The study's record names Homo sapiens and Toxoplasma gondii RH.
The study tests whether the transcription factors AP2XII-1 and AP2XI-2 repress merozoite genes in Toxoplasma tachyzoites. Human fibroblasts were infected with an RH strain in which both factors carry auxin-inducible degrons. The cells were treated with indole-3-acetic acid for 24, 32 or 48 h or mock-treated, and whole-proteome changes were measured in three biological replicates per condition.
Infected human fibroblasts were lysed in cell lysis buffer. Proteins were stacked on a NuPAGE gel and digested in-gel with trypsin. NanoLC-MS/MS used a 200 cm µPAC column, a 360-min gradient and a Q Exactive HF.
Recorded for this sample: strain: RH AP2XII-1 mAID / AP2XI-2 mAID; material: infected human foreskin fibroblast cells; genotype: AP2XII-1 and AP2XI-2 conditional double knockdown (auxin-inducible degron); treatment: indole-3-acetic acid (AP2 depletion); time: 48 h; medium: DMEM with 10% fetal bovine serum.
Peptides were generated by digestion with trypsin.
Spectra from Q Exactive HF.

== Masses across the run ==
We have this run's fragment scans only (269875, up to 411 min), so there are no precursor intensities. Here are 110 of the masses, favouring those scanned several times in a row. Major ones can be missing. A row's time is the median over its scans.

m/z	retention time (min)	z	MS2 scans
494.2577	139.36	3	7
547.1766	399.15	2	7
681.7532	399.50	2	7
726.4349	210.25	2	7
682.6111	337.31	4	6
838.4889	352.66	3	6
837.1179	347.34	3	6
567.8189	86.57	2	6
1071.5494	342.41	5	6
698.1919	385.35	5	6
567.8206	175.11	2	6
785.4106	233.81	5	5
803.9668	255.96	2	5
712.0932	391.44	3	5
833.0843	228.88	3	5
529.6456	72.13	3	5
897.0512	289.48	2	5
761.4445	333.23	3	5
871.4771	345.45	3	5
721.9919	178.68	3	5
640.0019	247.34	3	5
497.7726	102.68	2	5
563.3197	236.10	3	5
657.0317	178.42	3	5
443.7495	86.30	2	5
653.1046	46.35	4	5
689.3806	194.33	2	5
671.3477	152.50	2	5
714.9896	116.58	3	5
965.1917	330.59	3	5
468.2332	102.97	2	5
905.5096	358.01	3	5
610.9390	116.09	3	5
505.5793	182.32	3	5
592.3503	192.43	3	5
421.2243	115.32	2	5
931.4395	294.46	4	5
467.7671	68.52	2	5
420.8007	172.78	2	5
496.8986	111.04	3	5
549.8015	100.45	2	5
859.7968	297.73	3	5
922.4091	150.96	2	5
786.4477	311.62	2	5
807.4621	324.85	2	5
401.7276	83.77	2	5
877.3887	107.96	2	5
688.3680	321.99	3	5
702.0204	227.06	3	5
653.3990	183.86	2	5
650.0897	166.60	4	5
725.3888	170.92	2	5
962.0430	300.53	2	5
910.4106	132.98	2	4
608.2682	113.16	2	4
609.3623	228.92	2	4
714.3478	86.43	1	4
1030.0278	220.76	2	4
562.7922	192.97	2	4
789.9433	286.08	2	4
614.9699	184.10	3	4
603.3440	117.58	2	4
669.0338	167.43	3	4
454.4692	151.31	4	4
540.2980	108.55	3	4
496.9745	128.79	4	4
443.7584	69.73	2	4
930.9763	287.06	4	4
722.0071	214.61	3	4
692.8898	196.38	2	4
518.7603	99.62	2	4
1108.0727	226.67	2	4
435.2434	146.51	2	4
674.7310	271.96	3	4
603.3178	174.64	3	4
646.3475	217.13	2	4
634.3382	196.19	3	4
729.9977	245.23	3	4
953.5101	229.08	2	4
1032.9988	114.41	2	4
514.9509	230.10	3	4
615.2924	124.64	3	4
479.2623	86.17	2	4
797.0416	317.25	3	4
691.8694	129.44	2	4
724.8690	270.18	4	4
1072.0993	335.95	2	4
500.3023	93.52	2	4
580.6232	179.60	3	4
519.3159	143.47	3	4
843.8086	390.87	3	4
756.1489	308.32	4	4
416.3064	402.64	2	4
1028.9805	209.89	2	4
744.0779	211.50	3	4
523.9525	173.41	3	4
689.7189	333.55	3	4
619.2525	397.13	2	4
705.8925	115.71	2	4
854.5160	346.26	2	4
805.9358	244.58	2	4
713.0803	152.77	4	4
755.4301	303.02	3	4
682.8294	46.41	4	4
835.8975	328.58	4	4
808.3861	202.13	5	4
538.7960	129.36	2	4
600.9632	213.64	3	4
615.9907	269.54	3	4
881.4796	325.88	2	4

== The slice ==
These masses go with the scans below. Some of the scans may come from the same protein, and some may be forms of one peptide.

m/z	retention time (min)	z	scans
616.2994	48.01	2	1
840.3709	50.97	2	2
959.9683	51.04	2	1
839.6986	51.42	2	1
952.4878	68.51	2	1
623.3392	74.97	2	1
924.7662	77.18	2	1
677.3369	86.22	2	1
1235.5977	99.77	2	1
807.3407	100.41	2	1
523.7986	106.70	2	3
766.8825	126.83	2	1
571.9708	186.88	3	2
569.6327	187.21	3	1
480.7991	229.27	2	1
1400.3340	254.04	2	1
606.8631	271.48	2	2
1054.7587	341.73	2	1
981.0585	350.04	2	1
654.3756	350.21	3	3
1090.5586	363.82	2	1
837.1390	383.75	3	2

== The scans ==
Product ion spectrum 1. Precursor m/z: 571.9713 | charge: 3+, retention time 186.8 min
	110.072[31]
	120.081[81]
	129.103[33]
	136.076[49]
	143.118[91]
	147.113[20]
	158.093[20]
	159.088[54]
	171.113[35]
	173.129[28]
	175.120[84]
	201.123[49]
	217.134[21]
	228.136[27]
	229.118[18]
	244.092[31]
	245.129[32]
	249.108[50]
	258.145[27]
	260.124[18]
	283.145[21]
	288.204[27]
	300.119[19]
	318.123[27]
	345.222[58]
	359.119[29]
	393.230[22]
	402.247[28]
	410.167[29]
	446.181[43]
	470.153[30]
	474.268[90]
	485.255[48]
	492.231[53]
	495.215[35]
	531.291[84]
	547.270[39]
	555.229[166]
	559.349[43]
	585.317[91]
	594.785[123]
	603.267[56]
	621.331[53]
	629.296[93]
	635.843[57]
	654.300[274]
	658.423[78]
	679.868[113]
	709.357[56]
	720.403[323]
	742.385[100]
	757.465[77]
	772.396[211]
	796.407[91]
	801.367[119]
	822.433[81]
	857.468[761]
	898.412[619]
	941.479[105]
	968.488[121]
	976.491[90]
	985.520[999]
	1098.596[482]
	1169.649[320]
Interpretation: AVGESTAIQHFVEGLR (99%)
Ion assignments:
110.072	imm(H)
120.081	imm(F)
143.118	a_2+
158.093	y_1-NH3+
171.113	b_2+
175.120	y_1+
201.123	int(VE-CO)
228.136	b_3+
229.118	int(VE)
260.124	int(STA)
288.204	y_2+
345.222	y_3+
474.268	y_4+
585.317	y_10++
635.843	y_11++
720.403	y_6+
772.396	y_14++
857.468	y_7+
968.488	y_8-NH3+
976.491	b_10-H2O+
985.520	y_8+
1098.596	y_9+
1169.649	y_10+

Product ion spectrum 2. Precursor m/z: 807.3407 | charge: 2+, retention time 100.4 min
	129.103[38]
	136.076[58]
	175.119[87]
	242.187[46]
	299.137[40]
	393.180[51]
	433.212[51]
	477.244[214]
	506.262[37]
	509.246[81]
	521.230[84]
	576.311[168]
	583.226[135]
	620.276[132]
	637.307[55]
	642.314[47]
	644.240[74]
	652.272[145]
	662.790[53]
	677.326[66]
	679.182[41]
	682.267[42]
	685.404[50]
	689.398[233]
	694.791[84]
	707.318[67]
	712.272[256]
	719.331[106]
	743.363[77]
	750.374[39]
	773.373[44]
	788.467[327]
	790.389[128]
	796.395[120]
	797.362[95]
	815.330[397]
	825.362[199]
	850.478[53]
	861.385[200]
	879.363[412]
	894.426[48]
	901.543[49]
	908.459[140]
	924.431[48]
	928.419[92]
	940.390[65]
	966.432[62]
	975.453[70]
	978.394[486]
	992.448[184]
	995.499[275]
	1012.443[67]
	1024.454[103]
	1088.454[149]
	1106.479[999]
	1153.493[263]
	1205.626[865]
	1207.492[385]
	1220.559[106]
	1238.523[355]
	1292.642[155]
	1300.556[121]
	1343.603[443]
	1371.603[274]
Interpretation: YNQTQYYMC[+57.0215]WR picked at isotope +1 (90%) or YN[+0.9840]QTQYYMC[+57.0215]WR (5%)
Deamidation and a 13C precursor both add about 1 Da.
Ion assignments for the first candidate:
136.076	imm(Y)
175.119	y_1+
521.230	y_3+
652.272	y_4+
815.330	y_5+
978.394	y_6+
1207.492	y_8+

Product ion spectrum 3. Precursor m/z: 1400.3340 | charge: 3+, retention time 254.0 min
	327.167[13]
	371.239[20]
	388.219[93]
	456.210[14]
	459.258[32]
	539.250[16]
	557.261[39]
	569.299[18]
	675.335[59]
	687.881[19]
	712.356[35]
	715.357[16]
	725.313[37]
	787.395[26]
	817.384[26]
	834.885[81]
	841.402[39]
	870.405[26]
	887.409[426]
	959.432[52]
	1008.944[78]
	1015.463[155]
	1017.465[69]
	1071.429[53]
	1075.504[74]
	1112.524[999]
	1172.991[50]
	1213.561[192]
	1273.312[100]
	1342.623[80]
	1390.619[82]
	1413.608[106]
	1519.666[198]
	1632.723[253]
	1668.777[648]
Interpretation: TLRPEDEFSWEELNSEAVLGDLPSAAETPGAPDSEAPGSK (90%)
Ion assignments:
327.167	int(PSAA)
371.239	b_3+
388.219	y_4+
456.210	int(PSAAE)
459.258	y_5+
675.335	y_7+
712.356	b_6+
834.885	y_18++
841.402	b_7+
887.409	y_9+
1008.944	b_17-NH3++
1015.463	y_11+
1017.465	b_17++
1075.504	b_9+
1112.524	y_12+
1213.561	y_13+
1342.623	y_14+
1390.619	b_11+
1519.666	b_12+
1632.723	b_13+
1668.777	y_18+

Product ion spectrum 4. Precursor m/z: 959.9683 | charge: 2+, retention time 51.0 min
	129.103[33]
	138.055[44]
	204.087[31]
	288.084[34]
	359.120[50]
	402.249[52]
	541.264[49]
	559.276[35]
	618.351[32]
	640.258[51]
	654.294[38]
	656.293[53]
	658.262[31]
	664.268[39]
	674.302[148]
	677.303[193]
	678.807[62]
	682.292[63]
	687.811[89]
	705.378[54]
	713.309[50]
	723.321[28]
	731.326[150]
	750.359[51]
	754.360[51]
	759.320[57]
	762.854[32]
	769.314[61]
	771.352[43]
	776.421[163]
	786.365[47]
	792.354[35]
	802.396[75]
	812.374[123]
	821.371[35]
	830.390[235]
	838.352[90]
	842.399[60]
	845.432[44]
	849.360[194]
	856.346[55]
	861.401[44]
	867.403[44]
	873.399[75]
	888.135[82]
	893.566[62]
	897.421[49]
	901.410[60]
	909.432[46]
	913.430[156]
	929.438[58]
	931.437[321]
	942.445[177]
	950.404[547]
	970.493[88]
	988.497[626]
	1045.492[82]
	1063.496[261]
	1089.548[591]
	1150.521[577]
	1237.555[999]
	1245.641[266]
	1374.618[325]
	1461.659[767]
Interpretation: KAEETDGVTPDASGTELAK (90%)
Ion assignments:
129.103	y_1-H2O+
541.264	b_5-H2O+
559.276	b_5+
618.351	y_6+
656.293	b_6-H2O+
674.302	b_6+
705.378	y_7+
713.309	b_7-H2O+
731.326	b_7+
776.421	y_8+
802.396	a_8+
812.374	b_8-H2O+
830.390	b_8+
842.399	b_17-H2O++
913.430	b_9-H2O+
931.437	b_9+
970.493	y_10-H2O+
988.497	y_10+
1089.548	y_11+
1245.641	y_13+

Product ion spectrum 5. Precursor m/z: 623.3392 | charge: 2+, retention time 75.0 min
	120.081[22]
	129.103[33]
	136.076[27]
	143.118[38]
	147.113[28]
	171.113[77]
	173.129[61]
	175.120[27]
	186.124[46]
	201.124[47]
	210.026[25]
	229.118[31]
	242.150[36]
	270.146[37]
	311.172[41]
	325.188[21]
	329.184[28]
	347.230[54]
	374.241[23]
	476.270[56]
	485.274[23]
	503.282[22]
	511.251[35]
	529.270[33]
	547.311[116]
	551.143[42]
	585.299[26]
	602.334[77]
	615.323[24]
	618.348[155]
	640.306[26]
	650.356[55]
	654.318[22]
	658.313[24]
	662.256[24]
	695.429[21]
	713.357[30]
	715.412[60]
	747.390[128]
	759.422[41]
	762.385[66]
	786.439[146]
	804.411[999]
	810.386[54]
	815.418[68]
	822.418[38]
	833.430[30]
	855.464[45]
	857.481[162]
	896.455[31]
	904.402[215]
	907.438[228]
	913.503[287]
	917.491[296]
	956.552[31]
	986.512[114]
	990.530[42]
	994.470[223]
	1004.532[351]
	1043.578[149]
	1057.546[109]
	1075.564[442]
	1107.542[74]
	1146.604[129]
Interpretation: VAASLGEAAESLK (99%)
Ion assignments:
129.103	y_1-H2O+
143.118	a_2+
147.113	y_1+
171.113	b_2+
173.129	int(SL-CO)
201.124	int(SL)
242.150	b_3+
311.172	b_4-H2O+
329.184	b_4+
347.230	y_3+
476.270	y_4+
547.311	y_5+
618.348	y_6+
747.390	y_7+
804.411	y_8+
917.491	y_9+
986.512	y_10-H2O+
1004.532	y_10+
1057.546	y_11-H2O+
1075.564	y_11+
1146.604	y_12+

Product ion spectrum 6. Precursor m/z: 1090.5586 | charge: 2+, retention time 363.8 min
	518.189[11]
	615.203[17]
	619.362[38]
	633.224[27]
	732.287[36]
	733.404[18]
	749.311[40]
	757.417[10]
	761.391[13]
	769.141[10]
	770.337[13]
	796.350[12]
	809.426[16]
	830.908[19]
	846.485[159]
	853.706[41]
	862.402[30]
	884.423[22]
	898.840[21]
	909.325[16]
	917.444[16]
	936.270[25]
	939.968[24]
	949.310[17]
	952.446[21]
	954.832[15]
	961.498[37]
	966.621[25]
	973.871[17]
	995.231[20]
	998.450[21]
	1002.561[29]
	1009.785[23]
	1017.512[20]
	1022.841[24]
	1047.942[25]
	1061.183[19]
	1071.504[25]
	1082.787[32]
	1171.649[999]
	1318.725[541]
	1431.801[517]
Interpretation: DGTDFNVLFPLDINPFTVR (90%)
Ion assignments:
518.189	b_5-H2O+
619.362	y_5+
633.224	b_6-NH3+
732.287	b_7-NH3+
733.404	y_6+
749.311	b_7+
757.417	y_13-NH3++
846.485	y_7+
862.402	b_8+
961.498	y_8+
1171.649	y_10+
1318.725	y_11+
1431.801	y_12+

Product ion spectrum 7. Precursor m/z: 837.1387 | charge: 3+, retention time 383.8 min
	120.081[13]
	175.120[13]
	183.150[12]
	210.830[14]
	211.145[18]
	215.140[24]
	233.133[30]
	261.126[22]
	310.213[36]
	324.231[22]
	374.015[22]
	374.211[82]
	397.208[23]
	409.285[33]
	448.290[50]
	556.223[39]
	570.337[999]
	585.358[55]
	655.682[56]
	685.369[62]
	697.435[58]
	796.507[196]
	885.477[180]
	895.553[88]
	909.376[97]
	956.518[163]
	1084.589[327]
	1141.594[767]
Interpretation: M[+15.9949]IILPLVVC[+57.0215]SLIGGAASLDPGALGR (99%)
Ion assignments:
175.120	y_1+
183.150	int(LP-CO)
211.145	int(LP)
233.133	a_2+
261.126	b_2+
310.213	b_3-CH4SO+
324.231	int(ILP)
374.211	b_3+
409.285	int(PLVV)
570.337	y_6+
685.369	y_7+
697.435	b_6+
796.507	b_7+
885.477	y_9+
895.553	b_8+
956.518	y_10+
1084.589	y_12+
1141.594	y_13+

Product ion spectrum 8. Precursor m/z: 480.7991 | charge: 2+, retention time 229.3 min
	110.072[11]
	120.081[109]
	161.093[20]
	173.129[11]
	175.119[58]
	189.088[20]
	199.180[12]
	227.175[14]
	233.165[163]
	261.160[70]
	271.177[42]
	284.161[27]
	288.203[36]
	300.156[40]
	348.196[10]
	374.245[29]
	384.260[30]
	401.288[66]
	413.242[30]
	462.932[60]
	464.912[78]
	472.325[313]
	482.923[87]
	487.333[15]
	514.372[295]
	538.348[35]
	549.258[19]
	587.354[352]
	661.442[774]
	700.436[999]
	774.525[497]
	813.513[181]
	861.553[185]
Interpretation: FLLDALIR (99%)
Ion assignments:
120.081	imm(F)
175.119	y_1+
199.180	int(LL-CO)
227.175	int(LL)
233.165	a_2+
261.160	b_2+
271.177	y_2-NH3+
288.203	y_2+
300.156	int(LDA)
374.245	b_3+
384.260	y_3-NH3+
401.288	y_3+
413.242	int(LLDA)
472.325	y_4+
587.354	y_5+
700.436	y_6+
813.513	y_7+

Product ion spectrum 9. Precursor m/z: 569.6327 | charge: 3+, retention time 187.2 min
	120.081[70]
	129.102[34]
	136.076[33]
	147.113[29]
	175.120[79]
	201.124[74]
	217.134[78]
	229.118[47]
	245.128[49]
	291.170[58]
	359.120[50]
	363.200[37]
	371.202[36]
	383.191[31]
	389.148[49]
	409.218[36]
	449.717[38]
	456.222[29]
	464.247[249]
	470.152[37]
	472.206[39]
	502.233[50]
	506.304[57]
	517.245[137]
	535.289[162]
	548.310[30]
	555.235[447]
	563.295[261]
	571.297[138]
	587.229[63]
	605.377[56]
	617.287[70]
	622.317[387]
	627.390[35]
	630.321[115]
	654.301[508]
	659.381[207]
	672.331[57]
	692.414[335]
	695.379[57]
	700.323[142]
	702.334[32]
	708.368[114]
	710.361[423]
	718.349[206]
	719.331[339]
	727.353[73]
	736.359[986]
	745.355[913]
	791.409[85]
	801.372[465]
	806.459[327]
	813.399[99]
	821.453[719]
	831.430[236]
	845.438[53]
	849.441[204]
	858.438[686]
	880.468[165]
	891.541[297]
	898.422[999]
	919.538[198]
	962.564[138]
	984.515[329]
Interpretation: KC[+57.0215]DLIDLLNSATTSR (99%)
Ion assignments:
175.120	y_1+
245.128	y_2-NH3+
363.200	y_3+
389.148	int(C[+57.0215]DL)
464.247	y_4+
502.233	int(C[+57.0215]DLI)
517.245	b_4+
535.289	y_5+
622.317	y_6+
718.349	y_7-H2O+
719.331	y_7-NH3+
736.359	y_7+
745.355	b_6+
831.430	y_8-H2O+
849.441	y_8+
858.438	b_7+

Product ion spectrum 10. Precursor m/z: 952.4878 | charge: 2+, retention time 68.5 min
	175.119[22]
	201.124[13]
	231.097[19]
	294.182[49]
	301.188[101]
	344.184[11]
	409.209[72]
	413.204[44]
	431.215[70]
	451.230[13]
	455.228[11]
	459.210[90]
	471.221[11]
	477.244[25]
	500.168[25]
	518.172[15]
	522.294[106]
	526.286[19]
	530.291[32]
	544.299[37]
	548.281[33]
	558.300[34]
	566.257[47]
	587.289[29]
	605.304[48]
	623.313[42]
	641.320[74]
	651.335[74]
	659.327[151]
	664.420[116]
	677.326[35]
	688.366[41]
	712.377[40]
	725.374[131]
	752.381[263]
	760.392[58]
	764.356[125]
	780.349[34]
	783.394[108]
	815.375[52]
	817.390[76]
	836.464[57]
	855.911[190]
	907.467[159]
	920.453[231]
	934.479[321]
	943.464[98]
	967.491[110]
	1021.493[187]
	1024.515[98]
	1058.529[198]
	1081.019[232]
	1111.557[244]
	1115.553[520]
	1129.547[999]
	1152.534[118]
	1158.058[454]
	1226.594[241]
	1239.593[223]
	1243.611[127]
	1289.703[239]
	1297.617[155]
Interpretation: GSLGSSGLQGPSNVMTQPGK picked at isotope +2 (80%)
Ion assignments:
301.188	y_3+
471.221	b_6-H2O+
530.291	y_5+
641.320	b_8-H2O+
659.327	b_8+
760.392	y_7+
943.464	y_9-H2O+
1058.529	y_10+
1115.553	y_11+
1226.594	y_12-NH3+
1243.611	y_12+

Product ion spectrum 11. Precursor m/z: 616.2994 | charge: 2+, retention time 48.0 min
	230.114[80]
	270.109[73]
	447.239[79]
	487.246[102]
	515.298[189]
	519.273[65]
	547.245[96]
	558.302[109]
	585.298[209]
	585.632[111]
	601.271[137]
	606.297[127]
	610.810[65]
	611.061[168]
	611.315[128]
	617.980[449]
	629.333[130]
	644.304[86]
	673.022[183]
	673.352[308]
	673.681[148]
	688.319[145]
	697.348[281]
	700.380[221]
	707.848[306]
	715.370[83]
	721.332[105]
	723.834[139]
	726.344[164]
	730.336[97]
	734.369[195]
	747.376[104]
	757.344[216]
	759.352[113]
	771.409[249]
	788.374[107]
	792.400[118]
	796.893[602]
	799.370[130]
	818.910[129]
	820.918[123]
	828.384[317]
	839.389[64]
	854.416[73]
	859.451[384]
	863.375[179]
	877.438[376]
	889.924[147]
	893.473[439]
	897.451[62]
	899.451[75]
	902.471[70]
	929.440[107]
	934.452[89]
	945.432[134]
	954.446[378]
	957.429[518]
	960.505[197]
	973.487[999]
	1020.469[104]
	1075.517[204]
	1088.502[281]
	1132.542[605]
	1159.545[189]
Interpretation: not identified

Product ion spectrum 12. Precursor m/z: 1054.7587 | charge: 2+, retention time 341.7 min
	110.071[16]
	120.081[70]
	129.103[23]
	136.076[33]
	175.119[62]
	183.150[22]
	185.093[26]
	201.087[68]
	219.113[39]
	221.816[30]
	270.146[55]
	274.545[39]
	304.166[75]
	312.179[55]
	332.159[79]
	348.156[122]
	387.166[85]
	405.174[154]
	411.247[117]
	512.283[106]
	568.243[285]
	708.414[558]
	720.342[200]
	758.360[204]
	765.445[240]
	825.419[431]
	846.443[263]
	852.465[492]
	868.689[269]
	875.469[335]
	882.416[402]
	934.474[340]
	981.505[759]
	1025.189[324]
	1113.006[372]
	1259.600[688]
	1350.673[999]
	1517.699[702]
Interpretation: no confident match

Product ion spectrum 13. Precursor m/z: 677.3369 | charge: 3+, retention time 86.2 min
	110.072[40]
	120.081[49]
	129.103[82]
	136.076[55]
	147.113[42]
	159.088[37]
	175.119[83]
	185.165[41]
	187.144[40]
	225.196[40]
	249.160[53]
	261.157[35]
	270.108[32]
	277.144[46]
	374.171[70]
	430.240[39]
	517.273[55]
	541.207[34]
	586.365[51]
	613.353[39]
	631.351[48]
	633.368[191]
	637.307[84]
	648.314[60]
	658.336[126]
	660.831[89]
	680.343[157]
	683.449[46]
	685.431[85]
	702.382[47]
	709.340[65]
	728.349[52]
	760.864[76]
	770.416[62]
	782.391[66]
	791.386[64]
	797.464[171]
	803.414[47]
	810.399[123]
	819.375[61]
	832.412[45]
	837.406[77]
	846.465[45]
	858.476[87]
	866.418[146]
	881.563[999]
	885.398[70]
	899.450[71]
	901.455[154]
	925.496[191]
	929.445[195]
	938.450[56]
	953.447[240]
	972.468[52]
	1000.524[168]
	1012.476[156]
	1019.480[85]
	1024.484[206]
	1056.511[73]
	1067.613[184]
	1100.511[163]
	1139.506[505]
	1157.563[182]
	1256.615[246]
Interpretation: no reliable match
Several fragments fit a peptide of similar m/z: VLDASWYSPGTR, charge 2, m/z 676.34; its peaks: y_1+ 175.119, y_4+ 430.240, y_5+ 517.273, y_7+ 866.418, y_8+ 953.447, b_9+ 1019.480, y_9+ 1024.484, y_10+ 1139.506

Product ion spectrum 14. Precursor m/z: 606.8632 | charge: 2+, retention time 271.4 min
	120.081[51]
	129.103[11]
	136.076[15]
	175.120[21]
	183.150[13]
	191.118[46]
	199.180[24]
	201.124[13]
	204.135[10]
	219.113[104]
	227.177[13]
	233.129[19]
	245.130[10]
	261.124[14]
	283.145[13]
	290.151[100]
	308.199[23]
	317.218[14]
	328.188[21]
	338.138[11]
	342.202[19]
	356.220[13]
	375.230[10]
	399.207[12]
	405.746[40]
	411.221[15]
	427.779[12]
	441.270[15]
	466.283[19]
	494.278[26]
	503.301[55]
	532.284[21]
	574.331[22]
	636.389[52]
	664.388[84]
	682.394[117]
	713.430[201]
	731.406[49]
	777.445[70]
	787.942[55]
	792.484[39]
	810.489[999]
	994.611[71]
Interpretation: AFALPPLWGLK (99%)
Ion assignments:
120.081	imm(F)
129.103	y_1-H2O+
191.118	a_2+
219.113	b_2+
290.151	b_3+
308.199	int(LPP)
317.218	y_3+
405.746	y_7++
494.278	int(PPLW)
503.301	y_4+
664.388	int(PPLWGL)
713.430	y_6+
810.489	y_7+
994.611	y_9+

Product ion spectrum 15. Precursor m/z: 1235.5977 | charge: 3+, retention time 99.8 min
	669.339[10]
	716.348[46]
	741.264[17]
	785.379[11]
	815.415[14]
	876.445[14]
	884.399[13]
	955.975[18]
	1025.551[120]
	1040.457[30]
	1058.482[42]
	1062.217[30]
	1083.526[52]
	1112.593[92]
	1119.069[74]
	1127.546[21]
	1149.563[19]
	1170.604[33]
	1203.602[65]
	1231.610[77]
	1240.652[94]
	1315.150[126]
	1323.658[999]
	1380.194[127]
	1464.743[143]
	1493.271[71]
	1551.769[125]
Interpretation: SQDGSASSGPALPSGPAAGAQSASLSSHQSPLVGQQPMR picked at isotope +1 (90%)
Ion assignments:
716.348	y_6+
815.415	y_7+
876.445	y_16++
1025.551	y_9+
1040.457	b_12-H2O+
1058.482	b_12+
1083.526	y_21++
1112.593	y_10+
1119.069	y_22++
1231.610	y_25++
1240.652	y_11+
1315.150	y_27-NH3++
1323.658	y_27++
1380.194	y_28++
1464.743	y_13+
1551.769	y_14+

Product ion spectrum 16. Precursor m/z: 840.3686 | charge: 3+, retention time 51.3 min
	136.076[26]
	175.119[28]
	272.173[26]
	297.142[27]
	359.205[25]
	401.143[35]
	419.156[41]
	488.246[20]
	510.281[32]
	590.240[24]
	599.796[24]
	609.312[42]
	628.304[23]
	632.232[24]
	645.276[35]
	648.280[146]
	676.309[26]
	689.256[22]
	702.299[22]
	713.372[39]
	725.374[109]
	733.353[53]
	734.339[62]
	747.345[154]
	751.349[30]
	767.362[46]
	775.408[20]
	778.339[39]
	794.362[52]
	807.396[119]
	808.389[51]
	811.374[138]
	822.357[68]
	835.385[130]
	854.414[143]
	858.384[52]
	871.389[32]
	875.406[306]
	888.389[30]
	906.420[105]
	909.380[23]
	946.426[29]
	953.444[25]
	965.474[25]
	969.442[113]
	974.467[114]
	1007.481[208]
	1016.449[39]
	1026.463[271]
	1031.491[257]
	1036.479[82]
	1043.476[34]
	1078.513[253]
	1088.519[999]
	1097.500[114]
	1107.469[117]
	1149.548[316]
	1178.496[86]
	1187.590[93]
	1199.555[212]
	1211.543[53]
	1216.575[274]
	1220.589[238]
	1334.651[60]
Interpretation: SNFDFHSGGSAAQNAGDEGASPHTR picked at isotope +2 (90%)
Ion assignments:
175.119	y_1+
510.281	y_4+
725.374	y_7+
854.414	y_8+
969.442	y_9+
1026.463	y_10+
1097.500	y_11+
1178.496	b_12+
1211.543	y_12+

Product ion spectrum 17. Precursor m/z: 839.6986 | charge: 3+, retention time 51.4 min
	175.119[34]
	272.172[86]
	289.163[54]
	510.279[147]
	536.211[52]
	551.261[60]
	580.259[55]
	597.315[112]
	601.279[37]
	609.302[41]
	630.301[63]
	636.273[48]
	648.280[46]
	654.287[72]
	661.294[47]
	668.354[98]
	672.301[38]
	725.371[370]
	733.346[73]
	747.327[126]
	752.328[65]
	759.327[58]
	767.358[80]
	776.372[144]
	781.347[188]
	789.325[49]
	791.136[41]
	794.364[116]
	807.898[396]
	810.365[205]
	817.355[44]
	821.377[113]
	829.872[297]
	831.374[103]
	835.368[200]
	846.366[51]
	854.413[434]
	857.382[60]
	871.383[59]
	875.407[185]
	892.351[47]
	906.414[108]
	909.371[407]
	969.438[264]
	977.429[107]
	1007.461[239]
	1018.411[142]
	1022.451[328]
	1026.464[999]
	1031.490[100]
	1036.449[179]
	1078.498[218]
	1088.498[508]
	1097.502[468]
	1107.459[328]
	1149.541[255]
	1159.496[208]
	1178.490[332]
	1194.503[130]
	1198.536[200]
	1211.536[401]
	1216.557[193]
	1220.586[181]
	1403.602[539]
Interpretation: SNFDFHSGGSAAQNAGDEGASPHTR (99%)
Ion assignments:
175.119	y_1+
510.279	y_4+
597.315	y_5+
661.294	y_13-H2O++
668.354	y_6+
725.371	y_7+
854.413	y_8+
892.351	b_8+
969.438	y_9+
1018.411	b_10-H2O+
1026.464	y_10+
1097.502	y_11+
1107.459	b_11+
1178.490	b_12+
1194.503	y_12-NH3+
1211.536	y_12+

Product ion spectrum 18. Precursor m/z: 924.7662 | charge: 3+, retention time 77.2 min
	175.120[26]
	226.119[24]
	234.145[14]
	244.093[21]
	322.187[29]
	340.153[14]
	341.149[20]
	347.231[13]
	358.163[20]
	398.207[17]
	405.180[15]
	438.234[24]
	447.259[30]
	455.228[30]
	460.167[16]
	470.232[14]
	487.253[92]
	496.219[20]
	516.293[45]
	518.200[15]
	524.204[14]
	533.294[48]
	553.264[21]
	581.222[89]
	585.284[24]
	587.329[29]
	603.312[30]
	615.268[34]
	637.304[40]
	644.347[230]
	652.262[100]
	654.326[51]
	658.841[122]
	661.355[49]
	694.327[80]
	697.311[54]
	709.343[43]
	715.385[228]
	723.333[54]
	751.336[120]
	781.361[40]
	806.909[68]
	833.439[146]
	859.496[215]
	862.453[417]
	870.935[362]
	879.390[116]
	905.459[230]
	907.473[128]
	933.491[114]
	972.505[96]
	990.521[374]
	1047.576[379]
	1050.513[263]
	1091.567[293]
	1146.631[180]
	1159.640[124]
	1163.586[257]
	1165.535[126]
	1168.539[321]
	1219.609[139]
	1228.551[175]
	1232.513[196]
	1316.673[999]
Interpretation: MSEETGGAGPGEGPQAPGATGAFAGAAVGGGR (90%)
Ion assignments:
175.120	y_1+
226.119	int(PQ)
341.149	int(GPGE)
455.228	int(PGATGA)
487.253	y_12-NH3++
516.293	y_6+
587.329	y_7+
644.347	y_8+
658.841	y_16++
715.385	y_9+
806.909	y_19++
862.453	y_10+
933.491	y_11+
990.521	y_12+
1091.567	y_13+
1219.609	y_15+
1316.673	y_16+
Further peaks fit a co-eluting peptide: DQTDDQVTIDSALATQK, charge 2, m/z 924.94; its peaks: b_2+ 244.093, y_4+ 447.259, b_4+ 460.167, y_8+ 833.439, y_10+ 1047.576, y_11+ 1146.631

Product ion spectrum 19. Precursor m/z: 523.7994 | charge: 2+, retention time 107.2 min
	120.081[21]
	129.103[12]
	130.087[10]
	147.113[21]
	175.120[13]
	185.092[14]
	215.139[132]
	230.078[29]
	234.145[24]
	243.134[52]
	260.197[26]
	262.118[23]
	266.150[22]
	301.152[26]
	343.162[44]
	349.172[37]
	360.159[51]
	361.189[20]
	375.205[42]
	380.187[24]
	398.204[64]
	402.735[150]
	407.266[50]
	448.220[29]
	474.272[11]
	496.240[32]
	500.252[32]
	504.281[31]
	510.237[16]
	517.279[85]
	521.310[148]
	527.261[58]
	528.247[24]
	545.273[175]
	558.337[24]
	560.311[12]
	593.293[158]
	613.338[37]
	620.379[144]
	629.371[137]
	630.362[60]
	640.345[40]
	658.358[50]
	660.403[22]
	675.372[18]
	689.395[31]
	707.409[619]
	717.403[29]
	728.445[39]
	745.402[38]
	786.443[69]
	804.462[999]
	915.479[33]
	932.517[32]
Interpretation: IEPSVNFLK (99%)
Ion assignments:
120.081	imm(F)
129.103	y_1-H2O+
130.087	y_1-NH3+
147.113	y_1+
185.092	int(PS)
215.139	a_2+
243.134	b_2+
260.197	y_2+
262.118	int(NF)
301.152	int(SVN)
361.189	int(VNF)
375.205	int(NFL)
398.204	int(PSVN)
402.735	y_7++
407.266	y_3+
448.220	int(SVNF)
474.272	int(VNFL)
504.281	y_4-NH3+
521.310	y_4+
545.273	int(PSVNF)
620.379	y_5+
658.358	int(PSVNFL)
689.395	y_6-H2O+
707.409	y_6+
804.462	y_7+

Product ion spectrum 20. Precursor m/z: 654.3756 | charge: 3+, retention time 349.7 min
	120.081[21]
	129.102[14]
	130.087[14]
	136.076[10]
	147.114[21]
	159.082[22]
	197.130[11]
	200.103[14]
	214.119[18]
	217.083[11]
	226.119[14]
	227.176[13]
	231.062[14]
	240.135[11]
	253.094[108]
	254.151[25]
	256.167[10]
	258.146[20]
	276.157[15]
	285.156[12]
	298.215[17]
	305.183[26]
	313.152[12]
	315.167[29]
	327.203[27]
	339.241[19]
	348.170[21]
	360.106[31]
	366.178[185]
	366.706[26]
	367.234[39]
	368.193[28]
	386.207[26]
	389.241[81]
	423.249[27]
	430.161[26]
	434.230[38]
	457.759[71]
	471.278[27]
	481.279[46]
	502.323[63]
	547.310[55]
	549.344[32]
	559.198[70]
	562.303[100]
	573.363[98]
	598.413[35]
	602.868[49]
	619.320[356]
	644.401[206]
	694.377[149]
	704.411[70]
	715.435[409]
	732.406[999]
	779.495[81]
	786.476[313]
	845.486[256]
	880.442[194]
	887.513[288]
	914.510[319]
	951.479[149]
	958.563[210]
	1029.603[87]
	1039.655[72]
Interpretation: DHLPVGLLSAATAAAALLEK (99%)
Ion assignments:
129.102	y_1-H2O+
130.087	y_1-NH3+
147.114	y_1+
197.130	int(PV)
214.119	int(AAA)
227.176	int(LL)
253.094	b_2+
254.151	int(PVG)
256.167	int(AAL)
258.146	y_2-H2O+
276.157	y_2+
285.156	int(AAAA)
298.215	int(ALL)
315.167	int(AATA)
327.203	int(AAAL)
348.170	b_3-H2O+
366.178	b_3+
366.706	b_7++
367.234	int(LPVG)
389.241	y_3+
423.249	b_8++
457.759	b_9-H2O++
502.323	y_4+
562.303	b_5+
573.363	y_5+
619.320	b_6+
644.401	y_6+
704.411	a_7+
715.435	y_7+
732.406	b_7+
786.476	y_8+
845.486	b_8+
887.513	y_9+
914.510	b_9-H2O+
958.563	y_10+
1029.603	y_11+

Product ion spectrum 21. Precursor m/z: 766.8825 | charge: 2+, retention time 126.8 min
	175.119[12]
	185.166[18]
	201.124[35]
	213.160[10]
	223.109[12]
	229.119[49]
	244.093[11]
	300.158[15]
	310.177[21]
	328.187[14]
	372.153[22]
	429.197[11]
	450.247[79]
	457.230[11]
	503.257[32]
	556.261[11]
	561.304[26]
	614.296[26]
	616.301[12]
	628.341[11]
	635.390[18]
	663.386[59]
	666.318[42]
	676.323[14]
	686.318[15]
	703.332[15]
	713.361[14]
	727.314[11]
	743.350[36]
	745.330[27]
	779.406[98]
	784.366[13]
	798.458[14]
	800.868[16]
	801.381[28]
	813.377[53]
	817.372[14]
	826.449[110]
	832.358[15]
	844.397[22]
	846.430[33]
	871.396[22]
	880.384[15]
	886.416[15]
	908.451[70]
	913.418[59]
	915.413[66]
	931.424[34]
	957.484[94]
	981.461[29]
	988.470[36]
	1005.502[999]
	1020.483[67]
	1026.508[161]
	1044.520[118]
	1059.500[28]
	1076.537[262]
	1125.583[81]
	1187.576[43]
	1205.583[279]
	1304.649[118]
Interpretation: EVVEAPELTDFGAR (99%)
Ion assignments:
175.119	y_1+
201.124	a_2+
229.119	b_2+
300.158	int(VEA)
310.177	b_3-H2O+
328.187	b_3+
450.247	y_4+
457.230	b_4+
503.257	y_9++
556.261	int(PELTD)
666.318	y_6+
703.332	int(PELTDF)
779.406	y_7+
908.451	y_8+
988.470	y_9-NH3+
1005.502	y_9+
1076.537	y_10+
1187.576	y_11-H2O+
1205.583	y_11+
1304.649	y_12+
Further peaks fit a co-eluting peptide: LVELAHYMSVQDGA, charge 2, m/z 766.87; its peaks: b_2+ 213.160, b_6+ 663.386, b_7+ 826.449, b_8+ 957.484, b_9+ 1044.520

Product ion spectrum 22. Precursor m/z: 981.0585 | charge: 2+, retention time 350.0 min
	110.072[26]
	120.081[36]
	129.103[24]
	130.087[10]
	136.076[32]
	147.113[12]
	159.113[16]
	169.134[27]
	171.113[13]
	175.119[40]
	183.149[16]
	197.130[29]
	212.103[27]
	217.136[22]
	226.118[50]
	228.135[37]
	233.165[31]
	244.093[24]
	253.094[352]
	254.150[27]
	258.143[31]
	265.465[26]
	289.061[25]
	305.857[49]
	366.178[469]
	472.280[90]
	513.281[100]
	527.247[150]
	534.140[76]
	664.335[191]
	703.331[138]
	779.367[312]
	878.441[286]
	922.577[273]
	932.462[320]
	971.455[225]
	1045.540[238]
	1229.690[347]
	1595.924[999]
The same neutral mass as scan 20, in a different charge state and at about the same time. Shared peaks include scan 20's b_2+, b_3+ and y_1+.
Interpretation: DHLPVGLLSAATAAAALLEK (60%)
Ion assignments:
110.072	imm(H)
129.103	y_1-H2O+
130.087	y_1-NH3+
147.113	y_1+
169.134	int(PV-CO)
171.113	int(GL)
197.130	int(PV)
253.094	b_2+
254.150	int(PVG)
258.143	y_2-H2O+
366.178	b_3+
1595.924	y_17+

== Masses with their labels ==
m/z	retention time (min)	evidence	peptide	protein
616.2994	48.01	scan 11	unlabelled	-
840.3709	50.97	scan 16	SNFDFHSGGSAAQNAGDEGASPHTR picked at isotope +2	Uncharacterized protein (A0A7J6K7W9)
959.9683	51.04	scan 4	KAEETDGVTPDASGTELAK	Uncharacterized protein (A0A7J6K7W9)
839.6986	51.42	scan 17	SNFDFHSGGSAAQNAGDEGASPHTR	Uncharacterized protein (A0A7J6K7W9)
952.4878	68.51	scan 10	GSLGSSGLQGPSNVMTQPGK picked at isotope +2 (uncertain)	Uncharacterized protein (A0A7J6K7W9), if the peptide is right
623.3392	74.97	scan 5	VAASLGEAAESLK	Uncharacterized protein (A0A7J6K7W9)
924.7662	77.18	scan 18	MSEETGGAGPGEGPQAPGATGAFAGAAVGGGR	Uncharacterized protein (A0A7J6K7W9)
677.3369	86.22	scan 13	unlabelled	-
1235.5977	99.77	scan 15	SQDGSASSGPALPSGPAAGAQSASLSSHQSPLVGQQPMR picked at isotope +1	Uncharacterized protein (A0A7J6K7W9)
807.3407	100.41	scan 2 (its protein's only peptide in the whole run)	YNQTQYYMC[+57.0215]WR picked at isotope +1	Uncharacterized protein (B9Q1X9) (rests on one peptide)
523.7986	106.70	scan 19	IEPSVNFLK	LMAN2
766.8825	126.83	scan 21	EVVEAPELTDFGAR	Uncharacterized protein (A0A7J6K7W9)
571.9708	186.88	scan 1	AVGESTAIQHFVEGLR	Uncharacterized protein (A0A7J6K7W9)
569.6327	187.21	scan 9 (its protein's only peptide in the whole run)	KC[+57.0215]DLIDLLNSATTSR	Uncharacterized protein (B9Q1X9) (rests on one peptide)
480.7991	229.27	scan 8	FLLDALIR	ubiquitinyl hydrolase 1 (V4YWX4)
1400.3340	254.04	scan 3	TLRPEDEFSWEELNSEAVLGDLPSAAETPGAPDSEAPGSK	Uncharacterized protein (A0A7J6K7W9)
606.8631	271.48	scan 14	AFALPPLWGLK	Uncharacterized protein (A0A7J6K7W9)
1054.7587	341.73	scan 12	unlabelled	-
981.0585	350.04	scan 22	DHLPVGLLSAATAAAALLEK (uncertain)	Uncharacterized protein (A0A7J6K7W9), if the peptide is right
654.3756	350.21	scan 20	DHLPVGLLSAATAAAALLEK	Uncharacterized protein (A0A7J6K7W9)
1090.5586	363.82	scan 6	DGTDFNVLFPLDINPFTVR	Uncharacterized protein (A0A7J6K7W9)
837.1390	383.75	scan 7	M[+15.9949]IILPLVVC[+57.0215]SLIGGAASLDPGALGR	SLC1A5

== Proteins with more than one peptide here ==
- Scans 1, 3, 4, 5, 6, 14, 15, 16, 17, 18, 20 and 21: 11 peptides of Uncharacterized protein (TGRH88_035050, A0A7J6K7W9, Toxoplasma gondii). These scans cover residues 44-68, 156-187, 207-246, 372-385, 416-434, 455-470, 862-872, 993-1005, 1192-1210, 1231-1250 and 1264-1302 of its 1730 residues. Scans 10 and 22 may belong here too.
- Scans 2 and 9: 2 peptides of Uncharacterized protein (BN1205_086420, B9Q1X9, Toxoplasma gondii). These scans cover residues 9-23 and 57-67 of its 120 residues.